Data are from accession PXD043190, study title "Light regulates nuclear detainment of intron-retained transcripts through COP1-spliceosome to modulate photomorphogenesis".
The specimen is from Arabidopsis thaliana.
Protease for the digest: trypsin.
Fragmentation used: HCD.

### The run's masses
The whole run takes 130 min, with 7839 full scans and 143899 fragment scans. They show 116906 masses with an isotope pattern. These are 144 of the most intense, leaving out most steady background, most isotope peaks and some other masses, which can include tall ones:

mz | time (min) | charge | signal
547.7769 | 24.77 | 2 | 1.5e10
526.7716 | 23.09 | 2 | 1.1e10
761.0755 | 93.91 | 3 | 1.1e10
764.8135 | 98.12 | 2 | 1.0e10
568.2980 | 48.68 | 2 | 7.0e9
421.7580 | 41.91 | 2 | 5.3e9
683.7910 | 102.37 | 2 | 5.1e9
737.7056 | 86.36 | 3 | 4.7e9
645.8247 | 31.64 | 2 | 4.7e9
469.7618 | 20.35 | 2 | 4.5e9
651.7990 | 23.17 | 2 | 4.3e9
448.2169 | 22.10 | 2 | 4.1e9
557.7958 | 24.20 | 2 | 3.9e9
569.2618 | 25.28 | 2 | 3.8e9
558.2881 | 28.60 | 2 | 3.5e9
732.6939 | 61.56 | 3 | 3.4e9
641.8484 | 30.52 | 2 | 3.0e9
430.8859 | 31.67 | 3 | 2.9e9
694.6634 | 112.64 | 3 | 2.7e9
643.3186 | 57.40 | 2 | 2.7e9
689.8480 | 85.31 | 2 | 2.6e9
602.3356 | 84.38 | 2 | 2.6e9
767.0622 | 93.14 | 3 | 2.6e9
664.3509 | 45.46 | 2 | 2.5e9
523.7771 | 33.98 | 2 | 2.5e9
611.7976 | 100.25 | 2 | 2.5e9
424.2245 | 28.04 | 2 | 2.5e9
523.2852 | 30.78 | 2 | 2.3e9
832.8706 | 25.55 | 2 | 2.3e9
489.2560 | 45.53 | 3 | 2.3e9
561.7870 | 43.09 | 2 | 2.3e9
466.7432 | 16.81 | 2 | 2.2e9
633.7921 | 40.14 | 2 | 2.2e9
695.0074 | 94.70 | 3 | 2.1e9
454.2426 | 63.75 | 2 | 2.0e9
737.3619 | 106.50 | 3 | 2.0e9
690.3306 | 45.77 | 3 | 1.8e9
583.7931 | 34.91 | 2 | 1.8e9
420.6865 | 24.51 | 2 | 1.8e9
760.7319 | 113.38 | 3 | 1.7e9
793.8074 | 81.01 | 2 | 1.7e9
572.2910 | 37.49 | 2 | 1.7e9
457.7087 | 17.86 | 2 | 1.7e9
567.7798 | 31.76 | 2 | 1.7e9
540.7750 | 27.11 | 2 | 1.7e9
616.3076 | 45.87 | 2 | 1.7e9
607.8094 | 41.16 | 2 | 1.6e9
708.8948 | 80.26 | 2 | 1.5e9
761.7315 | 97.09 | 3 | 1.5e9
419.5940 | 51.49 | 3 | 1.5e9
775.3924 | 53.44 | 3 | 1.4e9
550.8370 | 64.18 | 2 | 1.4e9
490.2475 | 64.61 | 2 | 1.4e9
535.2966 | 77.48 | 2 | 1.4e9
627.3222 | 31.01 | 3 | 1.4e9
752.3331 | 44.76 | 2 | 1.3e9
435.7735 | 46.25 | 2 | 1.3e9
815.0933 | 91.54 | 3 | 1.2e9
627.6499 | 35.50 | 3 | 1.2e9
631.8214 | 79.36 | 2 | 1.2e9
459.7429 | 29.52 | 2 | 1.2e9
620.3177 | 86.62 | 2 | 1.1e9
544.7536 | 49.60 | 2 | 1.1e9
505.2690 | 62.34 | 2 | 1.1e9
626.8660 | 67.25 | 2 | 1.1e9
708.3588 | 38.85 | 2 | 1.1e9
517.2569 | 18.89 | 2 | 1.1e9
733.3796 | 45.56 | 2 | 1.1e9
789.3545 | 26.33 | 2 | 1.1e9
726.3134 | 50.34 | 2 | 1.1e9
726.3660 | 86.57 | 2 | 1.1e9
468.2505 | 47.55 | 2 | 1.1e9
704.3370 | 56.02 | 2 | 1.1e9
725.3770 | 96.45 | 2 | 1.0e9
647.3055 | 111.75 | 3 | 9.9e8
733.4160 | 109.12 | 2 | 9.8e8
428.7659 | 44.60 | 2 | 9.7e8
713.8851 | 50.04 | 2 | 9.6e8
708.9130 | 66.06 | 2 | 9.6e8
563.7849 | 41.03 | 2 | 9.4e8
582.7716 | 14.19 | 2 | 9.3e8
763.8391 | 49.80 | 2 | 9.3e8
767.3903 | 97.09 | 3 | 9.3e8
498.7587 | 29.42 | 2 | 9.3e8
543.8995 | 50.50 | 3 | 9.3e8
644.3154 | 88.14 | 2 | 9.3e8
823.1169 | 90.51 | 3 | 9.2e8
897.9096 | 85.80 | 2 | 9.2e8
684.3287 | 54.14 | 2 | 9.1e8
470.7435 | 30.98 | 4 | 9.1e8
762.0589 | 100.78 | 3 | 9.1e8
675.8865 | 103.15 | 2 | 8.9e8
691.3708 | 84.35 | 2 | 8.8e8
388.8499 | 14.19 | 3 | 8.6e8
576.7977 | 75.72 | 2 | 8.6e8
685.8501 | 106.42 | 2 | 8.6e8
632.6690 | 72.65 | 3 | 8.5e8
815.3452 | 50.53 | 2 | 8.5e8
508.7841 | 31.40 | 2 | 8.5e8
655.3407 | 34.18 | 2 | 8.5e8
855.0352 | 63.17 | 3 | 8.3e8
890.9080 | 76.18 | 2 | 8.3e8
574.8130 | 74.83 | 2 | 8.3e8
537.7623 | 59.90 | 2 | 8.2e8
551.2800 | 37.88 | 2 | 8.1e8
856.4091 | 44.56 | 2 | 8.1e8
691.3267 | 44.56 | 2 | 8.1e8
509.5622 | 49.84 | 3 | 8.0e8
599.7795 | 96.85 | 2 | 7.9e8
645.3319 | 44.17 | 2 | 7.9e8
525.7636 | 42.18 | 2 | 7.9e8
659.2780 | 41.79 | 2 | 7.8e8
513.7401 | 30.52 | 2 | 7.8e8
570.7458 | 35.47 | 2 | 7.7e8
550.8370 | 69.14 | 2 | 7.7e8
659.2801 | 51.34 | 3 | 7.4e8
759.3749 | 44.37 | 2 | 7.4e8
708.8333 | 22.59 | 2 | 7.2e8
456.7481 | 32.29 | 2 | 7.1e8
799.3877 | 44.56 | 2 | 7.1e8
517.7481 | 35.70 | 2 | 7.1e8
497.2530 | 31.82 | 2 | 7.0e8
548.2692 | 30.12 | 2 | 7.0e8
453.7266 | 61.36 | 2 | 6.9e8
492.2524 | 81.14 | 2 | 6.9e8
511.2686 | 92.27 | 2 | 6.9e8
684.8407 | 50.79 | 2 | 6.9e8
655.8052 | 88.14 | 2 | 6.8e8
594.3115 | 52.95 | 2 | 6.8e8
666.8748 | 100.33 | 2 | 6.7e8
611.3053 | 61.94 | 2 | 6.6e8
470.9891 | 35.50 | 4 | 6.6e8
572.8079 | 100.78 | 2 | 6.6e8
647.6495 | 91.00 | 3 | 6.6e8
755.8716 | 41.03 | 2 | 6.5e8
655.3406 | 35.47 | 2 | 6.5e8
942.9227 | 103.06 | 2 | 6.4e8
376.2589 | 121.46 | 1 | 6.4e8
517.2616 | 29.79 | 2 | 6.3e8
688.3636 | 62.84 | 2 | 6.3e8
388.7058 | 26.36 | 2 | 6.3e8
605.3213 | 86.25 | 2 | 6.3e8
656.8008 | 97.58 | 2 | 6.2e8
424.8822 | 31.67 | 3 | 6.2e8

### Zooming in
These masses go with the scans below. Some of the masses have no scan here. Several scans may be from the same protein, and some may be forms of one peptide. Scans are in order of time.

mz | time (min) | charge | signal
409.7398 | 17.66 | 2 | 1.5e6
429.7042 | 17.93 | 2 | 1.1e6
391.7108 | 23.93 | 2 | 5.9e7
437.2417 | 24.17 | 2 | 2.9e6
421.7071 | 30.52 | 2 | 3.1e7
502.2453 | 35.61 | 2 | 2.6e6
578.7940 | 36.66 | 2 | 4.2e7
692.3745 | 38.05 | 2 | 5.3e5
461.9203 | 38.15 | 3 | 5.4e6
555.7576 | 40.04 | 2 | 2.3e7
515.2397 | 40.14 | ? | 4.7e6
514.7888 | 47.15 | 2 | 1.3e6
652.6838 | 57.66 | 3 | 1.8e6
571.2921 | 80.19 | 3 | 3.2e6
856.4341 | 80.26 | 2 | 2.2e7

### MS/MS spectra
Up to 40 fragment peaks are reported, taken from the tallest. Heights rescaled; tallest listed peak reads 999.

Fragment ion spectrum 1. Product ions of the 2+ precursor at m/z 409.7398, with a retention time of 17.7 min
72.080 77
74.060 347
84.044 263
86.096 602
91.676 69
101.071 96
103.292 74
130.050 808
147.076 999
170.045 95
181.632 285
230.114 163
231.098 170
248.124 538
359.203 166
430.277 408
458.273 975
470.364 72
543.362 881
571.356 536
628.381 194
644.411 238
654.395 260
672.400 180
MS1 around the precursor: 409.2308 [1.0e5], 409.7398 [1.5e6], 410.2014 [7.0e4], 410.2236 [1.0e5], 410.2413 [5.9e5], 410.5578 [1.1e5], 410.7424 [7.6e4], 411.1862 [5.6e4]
Proposed sequence: RTTVITQ (0.98)
Protein: Adenosine kinase 1 (ADK1, Q9SF85) (or a close relative)
Peak assignments: immonium V = 72.080 | immonium T = 74.060 | immonium Q-NH3 = 84.044 | immonium L/I = 86.096 | immonium Q = 101.071 | y1-NH3 = 130.050 | y1 = 147.076 | y2-H2O = 230.114 | y2-NH3 = 231.098 | y2 = 248.124 | b3 = 359.203 | a4 = 430.277 | b4 = 458.273 | a5 = 543.362 | b5 = 571.356 | a6 = 644.411 | b6-H2O = 654.395 | b6 = 672.400

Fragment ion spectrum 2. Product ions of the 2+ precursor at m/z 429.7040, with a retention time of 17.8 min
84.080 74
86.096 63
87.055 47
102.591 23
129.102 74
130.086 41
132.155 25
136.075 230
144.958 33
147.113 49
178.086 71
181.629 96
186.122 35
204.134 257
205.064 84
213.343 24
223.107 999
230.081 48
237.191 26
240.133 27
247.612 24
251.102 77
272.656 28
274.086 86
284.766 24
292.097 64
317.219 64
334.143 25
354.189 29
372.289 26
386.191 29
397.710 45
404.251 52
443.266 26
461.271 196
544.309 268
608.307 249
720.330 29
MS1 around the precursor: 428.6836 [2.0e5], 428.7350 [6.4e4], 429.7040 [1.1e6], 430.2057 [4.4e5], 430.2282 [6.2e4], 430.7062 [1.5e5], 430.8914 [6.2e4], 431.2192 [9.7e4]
Proposed sequence: SYM[Oxidation]GSIGK (0.99)
Protein: Adenosine kinase 1 (ADK1, Q9SF85) (or a close relative)
Peak assignments: immonium K-NH3 = 84.080 | immonium L/I = 86.096 | y1-H2O = 129.102 | y1-NH3 = 130.086 | immonium Y = 136.075 | y1 = 147.113 | y2-H2O = 186.122 | y2 = 204.134 | int M[Oxidation]G = 205.064 | a2 = 223.107 | b2 = 251.102 | int M[Oxidation]GS-H2O = 274.086 | int M[Oxidation]GS = 292.097 | y3 = 317.219 | b3-CH4SO = 334.143 | y7-CH4SO²⁺ = 354.189 | y7²⁺ = 386.191 | y4 = 404.251 | y5-H2O = 443.266 | y5 = 461.271 | y6-CH4SO = 544.309 | y6 = 608.307

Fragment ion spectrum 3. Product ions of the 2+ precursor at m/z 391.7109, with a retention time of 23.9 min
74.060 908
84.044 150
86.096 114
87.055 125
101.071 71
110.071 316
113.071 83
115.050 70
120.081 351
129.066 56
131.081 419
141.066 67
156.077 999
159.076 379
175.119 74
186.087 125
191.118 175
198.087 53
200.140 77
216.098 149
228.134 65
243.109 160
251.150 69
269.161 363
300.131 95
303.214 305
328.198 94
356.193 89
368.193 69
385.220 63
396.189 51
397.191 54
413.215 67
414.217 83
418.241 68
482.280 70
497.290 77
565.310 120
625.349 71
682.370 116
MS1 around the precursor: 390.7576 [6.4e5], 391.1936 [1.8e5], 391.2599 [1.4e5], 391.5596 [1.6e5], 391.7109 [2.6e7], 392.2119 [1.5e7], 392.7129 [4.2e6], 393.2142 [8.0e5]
Proposed sequence: ASGTYKR (0.50)
Protein: Adenosine kinase 1 (ADK1, Q9SF85), if the peptide is right
Peak assignments: immonium T = 74.060 | a2 = 131.081 | b2-H2O = 141.066 | b2 = 159.076 | y1 = 175.119 | b3-H2O = 198.087 | b3 = 216.098 | y2 = 303.214 | y6²⁺ = 356.193

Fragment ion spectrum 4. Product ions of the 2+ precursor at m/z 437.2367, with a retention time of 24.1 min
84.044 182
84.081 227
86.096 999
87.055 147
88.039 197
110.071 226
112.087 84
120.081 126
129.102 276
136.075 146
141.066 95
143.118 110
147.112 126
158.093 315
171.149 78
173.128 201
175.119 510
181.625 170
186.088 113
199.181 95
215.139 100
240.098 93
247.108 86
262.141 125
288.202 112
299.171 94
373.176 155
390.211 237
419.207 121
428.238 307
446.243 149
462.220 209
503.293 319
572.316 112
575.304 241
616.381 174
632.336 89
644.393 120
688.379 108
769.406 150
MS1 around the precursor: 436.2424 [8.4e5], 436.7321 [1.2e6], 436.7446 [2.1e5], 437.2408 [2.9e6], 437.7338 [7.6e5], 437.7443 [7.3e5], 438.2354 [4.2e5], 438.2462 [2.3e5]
Proposed sequence: NAILAEDK (0.98)
Protein: Adenosine kinase 1 (ADK1, Q9SF85) (or a close relative)
Peak assignments: immonium E-H2O = 84.044 | immonium K-NH3 = 84.081 | immonium L/I = 86.096 | a1 = 87.055 | immonium D = 88.039 | y1-H2O = 129.102 | y1 = 147.112 | a2 = 158.093 | b2 = 186.088 | y2 = 262.141 | b3 = 299.171 | y3-H2O = 373.176 | y4 = 462.220 | y5 = 575.304

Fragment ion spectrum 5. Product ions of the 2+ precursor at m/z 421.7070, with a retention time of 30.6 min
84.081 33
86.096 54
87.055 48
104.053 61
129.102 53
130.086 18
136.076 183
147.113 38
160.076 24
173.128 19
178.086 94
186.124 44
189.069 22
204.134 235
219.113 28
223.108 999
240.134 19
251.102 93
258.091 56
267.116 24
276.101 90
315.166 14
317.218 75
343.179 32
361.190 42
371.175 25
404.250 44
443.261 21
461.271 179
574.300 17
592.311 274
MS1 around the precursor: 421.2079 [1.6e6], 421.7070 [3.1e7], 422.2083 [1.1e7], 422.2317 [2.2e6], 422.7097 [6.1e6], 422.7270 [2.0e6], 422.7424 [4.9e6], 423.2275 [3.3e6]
Against scan 2, this peptide measures about 15.99 Da lighter. Recurring here: that scan's b2, y1, y2, y3, y4 and y5. Moved by the same mass: that scan's y6 to 592.311.
Proposed sequence: SYMGSIGK (0.99)
Protein: Adenosine kinase 1 (ADK1, Q9SF85) (or a close relative)
Peak assignments: immonium K-NH3 = 84.081 | immonium L/I = 86.096 | immonium M = 104.053 | y1-H2O = 129.102 | y1-NH3 = 130.086 | immonium Y = 136.076 | y1 = 147.113 | y2-H2O = 186.124 | int MG = 189.069 | y2 = 204.134 | a2 = 223.108 | b2 = 251.102 | int MGS-H2O = 258.091 | int MGS = 276.101 | int GSIG = 315.166 | y3 = 317.218 | y4 = 404.250 | y5-H2O = 443.261 | y5 = 461.271 | y6-H2O = 574.300 | y6 = 592.311

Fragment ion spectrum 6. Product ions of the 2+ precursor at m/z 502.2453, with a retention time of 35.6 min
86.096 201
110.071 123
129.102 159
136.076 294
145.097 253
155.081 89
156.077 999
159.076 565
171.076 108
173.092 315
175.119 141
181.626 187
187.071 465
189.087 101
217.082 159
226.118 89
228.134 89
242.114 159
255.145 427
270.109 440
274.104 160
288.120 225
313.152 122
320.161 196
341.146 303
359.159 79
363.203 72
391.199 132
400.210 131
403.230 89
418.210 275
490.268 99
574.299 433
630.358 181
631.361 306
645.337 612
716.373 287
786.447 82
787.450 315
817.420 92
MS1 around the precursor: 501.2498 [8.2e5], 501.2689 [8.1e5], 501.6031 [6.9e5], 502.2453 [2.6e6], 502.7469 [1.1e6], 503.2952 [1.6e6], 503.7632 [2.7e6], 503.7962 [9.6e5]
Proposed sequence: DATAAGVYVH (0.99)
Protein: Adenosine kinase 1 (ADK1, Q9SF85)
Peak assignments: immonium H = 110.071 | immonium Y = 136.076 | int AT-CO = 145.097 | int AT-H2O = 155.081 | y1 = 156.077 | a2 = 159.076 | int AT = 173.092 | b2 = 187.071 | int AGV = 228.134 | y2 = 255.145 | b3-H2O = 270.109 | b3 = 288.120 | int GVY = 320.161 | b4-H2O = 341.146 | b4 = 359.159 | int AGVY = 391.199 | y8-H2O²⁺ = 400.210 | y3 = 418.210 | y5 = 574.299 | y6 = 645.337 | y7 = 716.373 | y8 = 817.420

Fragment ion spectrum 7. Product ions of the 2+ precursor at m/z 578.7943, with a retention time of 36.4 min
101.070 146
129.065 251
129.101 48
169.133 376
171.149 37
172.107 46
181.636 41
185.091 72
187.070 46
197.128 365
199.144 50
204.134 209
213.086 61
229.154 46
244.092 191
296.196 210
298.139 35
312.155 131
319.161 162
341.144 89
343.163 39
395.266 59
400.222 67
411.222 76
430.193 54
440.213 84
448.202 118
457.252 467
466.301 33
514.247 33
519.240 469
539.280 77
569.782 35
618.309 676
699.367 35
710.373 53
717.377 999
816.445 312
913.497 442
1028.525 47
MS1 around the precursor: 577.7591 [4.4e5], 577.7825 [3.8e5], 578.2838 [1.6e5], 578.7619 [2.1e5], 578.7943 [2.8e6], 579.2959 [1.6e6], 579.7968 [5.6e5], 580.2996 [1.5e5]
Proposed sequence: GADPVVVAEDGK (0.99)
Protein: Adenosine kinase 1 (ADK1, Q9SF85) (or a close relative)
Peak assignments: a2 = 101.070 | b2 = 129.065 | y1-H2O = 129.101 | int PV-CO = 169.133 | int VV-CO = 171.149 | int DP-CO = 185.091 | int AD = 187.070 | int PV = 197.128 | int VV = 199.144 | y2 = 204.134 | int DP = 213.086 | b3 = 244.092 | int PVV = 296.196 | int DPV = 312.155 | y3 = 319.161 | b4 = 341.144 | int PVVV = 395.266 | int DPVV = 411.222 | y4-H2O = 430.193 | b5 = 440.213 | y4 = 448.202 | y9²⁺ = 457.252 | int PVVVA = 466.301 | y5 = 519.240 | b6 = 539.280 | y6 = 618.309 | y7-H2O = 699.367 | y7 = 717.377 | y8 = 816.445 | y9 = 913.497 | y10 = 1028.525

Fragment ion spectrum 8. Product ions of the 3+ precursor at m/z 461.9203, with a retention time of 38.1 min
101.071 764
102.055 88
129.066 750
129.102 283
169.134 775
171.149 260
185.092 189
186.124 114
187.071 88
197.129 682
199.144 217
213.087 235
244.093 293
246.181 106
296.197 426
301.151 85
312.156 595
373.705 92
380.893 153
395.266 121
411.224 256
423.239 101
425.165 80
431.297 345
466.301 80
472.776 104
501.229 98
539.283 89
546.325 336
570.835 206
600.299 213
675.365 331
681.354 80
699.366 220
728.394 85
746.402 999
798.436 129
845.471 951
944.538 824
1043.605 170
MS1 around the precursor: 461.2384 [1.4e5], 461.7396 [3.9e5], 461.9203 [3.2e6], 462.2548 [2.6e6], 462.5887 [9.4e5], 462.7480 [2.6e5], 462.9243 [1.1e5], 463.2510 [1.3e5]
Relative to scan 7, the neutral mass is about 227.17 Da heavier. Recurring here: scan 7's b2, b3 and b6. Moved by the same mass: scan 7's y2 to 431.297 (y4 here), y3 to 546.325 (y5 here), y4 to 675.365 (y6 here), y5 to 746.402 (y7 here), y6 to 845.471 (y8 here).
Proposed sequence: GADPVVVAEDGKVK (0.99)
Protein: Adenosine kinase 1 (ADK1, Q9SF85) (or a close relative)
Peak assignments: a2 = 101.071 | immonium E = 102.055 | b2 = 129.066 | y1-H2O = 129.102 | int PV-CO = 169.134 | int VV-CO = 171.149 | int DP-CO = 185.092 | int GK = 186.124 | int AD = 187.071 | int PV = 197.129 | int VV = 199.144 | int DP = 213.087 | b3 = 244.093 | y2 = 246.181 | int PVV = 296.197 | int DGK = 301.151 | int DPV = 312.156 | y7²⁺ = 373.705 | y11³⁺ = 380.893 | int PVVV = 395.266 | int DPVV = 411.224 | y8²⁺ = 423.239 | y4 = 431.297 | int PVVVA = 466.301 | y9²⁺ = 472.776 | b6 = 539.283 | y5 = 546.325 | y11²⁺ = 570.835 | y6 = 675.365 | y7-H2O = 728.394 | y7 = 746.402 | y8 = 845.471 | y9 = 944.538 | y10 = 1043.605

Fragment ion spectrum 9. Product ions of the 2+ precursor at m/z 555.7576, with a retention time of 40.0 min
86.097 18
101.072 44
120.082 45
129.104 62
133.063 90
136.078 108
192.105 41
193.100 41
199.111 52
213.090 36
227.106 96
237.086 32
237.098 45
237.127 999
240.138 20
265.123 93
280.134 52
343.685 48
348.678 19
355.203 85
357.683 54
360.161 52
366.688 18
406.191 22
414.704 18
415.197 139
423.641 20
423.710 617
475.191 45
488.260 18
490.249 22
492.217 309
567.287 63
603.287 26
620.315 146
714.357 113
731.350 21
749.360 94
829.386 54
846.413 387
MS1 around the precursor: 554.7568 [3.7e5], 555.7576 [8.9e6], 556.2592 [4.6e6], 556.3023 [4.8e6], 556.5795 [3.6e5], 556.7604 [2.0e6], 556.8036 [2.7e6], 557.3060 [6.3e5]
Proposed sequence: TYPEKPDFN (0.99)
Protein: Adenosine kinase 1 (ADK1, Q9SF85) (or a close relative)
Peak assignments: immonium F = 120.082 | y1 = 133.063 | immonium Y = 136.078 | int PE-CO = 199.111 | int PD = 213.090 | int PE = 227.106 | a2 = 237.127 | b2 = 265.123 | y2 = 280.134 | int PEK = 355.203 | int PDF = 360.161 | y7-H2O²⁺ = 414.704 | y7-NH3²⁺ = 415.197 | y7²⁺ = 423.710 | y4-NH3 = 475.191 | int KPDF = 488.260 | y4 = 492.217 | int PEKPD = 567.287 | y5-NH3 = 603.287 | y5 = 620.315 | int PEKPDF = 714.357 | y6-H2O = 731.350 | y6 = 749.360 | y7-NH3 = 829.386 | y7 = 846.413

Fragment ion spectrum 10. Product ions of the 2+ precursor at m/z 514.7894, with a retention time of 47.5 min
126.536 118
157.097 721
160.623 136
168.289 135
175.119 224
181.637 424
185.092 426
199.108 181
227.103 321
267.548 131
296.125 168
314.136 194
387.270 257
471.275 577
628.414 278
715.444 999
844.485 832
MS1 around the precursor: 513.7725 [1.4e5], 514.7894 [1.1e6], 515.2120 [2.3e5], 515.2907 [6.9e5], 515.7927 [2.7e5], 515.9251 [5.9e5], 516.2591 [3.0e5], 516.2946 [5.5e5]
Proposed sequence: SPESIQLVR (0.99)
Protein: Adenosine kinase 1 (ADK1, Q9SF85)
Peak assignments: a2 = 157.097 | y1 = 175.119 | b2 = 185.092 | int PE-CO = 199.108 | int PE = 227.103 | b3-H2O = 296.125 | b3 = 314.136 | y3 = 387.270 | y8²⁺ = 471.275 | y5 = 628.414 | y6 = 715.444 | y7 = 844.485

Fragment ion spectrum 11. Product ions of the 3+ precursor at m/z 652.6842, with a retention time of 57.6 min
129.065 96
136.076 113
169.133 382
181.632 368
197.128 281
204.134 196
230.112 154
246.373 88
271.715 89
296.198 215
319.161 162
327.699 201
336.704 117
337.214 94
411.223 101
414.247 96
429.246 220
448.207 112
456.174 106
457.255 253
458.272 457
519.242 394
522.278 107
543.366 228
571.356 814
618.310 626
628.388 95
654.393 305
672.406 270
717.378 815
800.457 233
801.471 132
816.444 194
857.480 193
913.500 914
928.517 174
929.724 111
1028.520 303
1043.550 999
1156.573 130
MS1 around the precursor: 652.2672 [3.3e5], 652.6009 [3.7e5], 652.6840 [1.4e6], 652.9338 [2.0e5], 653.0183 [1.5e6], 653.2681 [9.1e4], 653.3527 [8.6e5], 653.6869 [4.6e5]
Compared with scan 7, this peptide measures about 799.46 Da heavier. The peaks in common include that scan's y4, y5, y6, y7, y8, y9, y9²⁺ and y10. Moved by the same mass: scan 7's b2 to 928.517 (b9 here), b3 to 1043.550 (b10 here).
Proposed sequence: RTTVITQGADPVVVAEDGK (0.99)
Protein: Adenosine kinase 1 (ADK1, Q9SF85) (or a close relative)
Peak assignments: int GA = 129.065 | int PV-CO = 169.133 | int PV = 197.128 | y2 = 204.134 | int TQ = 230.112 | int PVV = 296.198 | y3 = 319.161 | b6-H2O²⁺ = 327.699 | b6²⁺ = 336.704 | int DPVV = 411.223 | b8²⁺ = 429.246 | y4 = 448.207 | y9²⁺ = 457.255 | b4 = 458.272 | y5 = 519.242 | b10²⁺ = 522.278 | b5 = 571.356 | y6 = 618.310 | b6-H2O = 654.393 | b6 = 672.406 | y7 = 717.378 | b7 = 800.457 | y8 = 816.444 | b8 = 857.480 | y9 = 913.500 | b9 = 928.517 | y10 = 1028.520 | b10 = 1043.550 | y12 = 1156.573

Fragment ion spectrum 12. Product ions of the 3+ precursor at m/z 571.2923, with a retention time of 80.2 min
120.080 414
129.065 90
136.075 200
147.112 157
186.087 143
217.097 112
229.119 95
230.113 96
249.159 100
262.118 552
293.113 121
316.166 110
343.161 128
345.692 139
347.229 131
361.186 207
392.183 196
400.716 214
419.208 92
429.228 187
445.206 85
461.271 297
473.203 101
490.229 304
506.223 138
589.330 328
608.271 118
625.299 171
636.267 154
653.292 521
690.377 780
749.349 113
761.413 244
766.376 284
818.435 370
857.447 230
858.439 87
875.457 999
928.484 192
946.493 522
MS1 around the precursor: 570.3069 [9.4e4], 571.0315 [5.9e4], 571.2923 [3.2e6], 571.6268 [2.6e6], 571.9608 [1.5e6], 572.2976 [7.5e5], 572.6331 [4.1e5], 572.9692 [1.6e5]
Proposed sequence: FNVEYIAGGATQNSIK (0.99)
Protein: Adenosine kinase 1 (ADK1, Q9SF85) (or a close relative)
Peak assignments: immonium F = 120.080 | int AG = 129.065 | immonium Y = 136.075 | y1 = 147.112 | int AGG = 186.087 | int VE = 229.119 | int TQ = 230.113 | b2 = 262.118 | int EY = 293.113 | int NVE = 343.161 | y6²⁺ = 345.692 | y3 = 347.229 | b3 = 361.186 | int VEY = 392.183 | y8-H2O²⁺ = 400.716 | y9-H2O²⁺ = 429.228 | y4 = 461.271 | b4-NH3 = 473.203 | b4 = 490.229 | int NVEY = 506.223 | y5 = 589.330 | a5 = 625.299 | b5-NH3 = 636.267 | b5 = 653.292 | y6 = 690.377 | b6-NH3 = 749.349 | y7 = 761.413 | b6 = 766.376 | y8 = 818.435 | y9-H2O = 857.447 | y9 = 875.457 | y10-H2O = 928.484 | y10 = 946.493

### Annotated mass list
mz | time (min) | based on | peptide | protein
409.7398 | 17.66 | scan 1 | RTTVITQ | ADK1 (or a close relative)
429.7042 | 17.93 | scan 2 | SYM[Oxidation]GSIGK | ADK1 (or a close relative)
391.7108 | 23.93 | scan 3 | ASGTYKR (uncertain) | ADK1, if the peptide is right
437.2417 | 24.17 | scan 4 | NAILAEDK | ADK1 (or a close relative)
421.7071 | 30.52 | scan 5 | SYMGSIGK | ADK1 (or a close relative)
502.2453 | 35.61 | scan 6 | DATAAGVYVH | ADK1
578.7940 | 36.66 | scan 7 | GADPVVVAEDGK | ADK1 (or a close relative)
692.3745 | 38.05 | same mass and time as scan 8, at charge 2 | GADPVVVAEDGKVK | ADK1 (or a close relative)
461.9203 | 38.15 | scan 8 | GADPVVVAEDGKVK | ADK1 (or a close relative)
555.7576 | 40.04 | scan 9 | TYPEKPDFN | ADK1 (or a close relative)
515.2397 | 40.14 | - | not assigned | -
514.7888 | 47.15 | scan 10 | SPESIQLVR | ADK1
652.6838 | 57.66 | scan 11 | RTTVITQGADPVVVAEDGK | ADK1 (or a close relative)
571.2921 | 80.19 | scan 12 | FNVEYIAGGATQNSIK | ADK1 (or a close relative)
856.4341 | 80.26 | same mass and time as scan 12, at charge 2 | FNVEYIAGGATQNSIK | ADK1 (or a close relative)

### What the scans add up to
- Scans 1, 2, 4, 5, 6, 7, 8, 9, 10, 11 and 12: 10 peptides of Adenosine kinase 1 (ADK1, Q9SF85). These scans cover residues 38-45, 57-72, 85-92, 102-111, 174-182, 259-279 and 336-344 of its 344 residues. 8 of the peptides could also come from a close relative. Scan 3 may belong here too.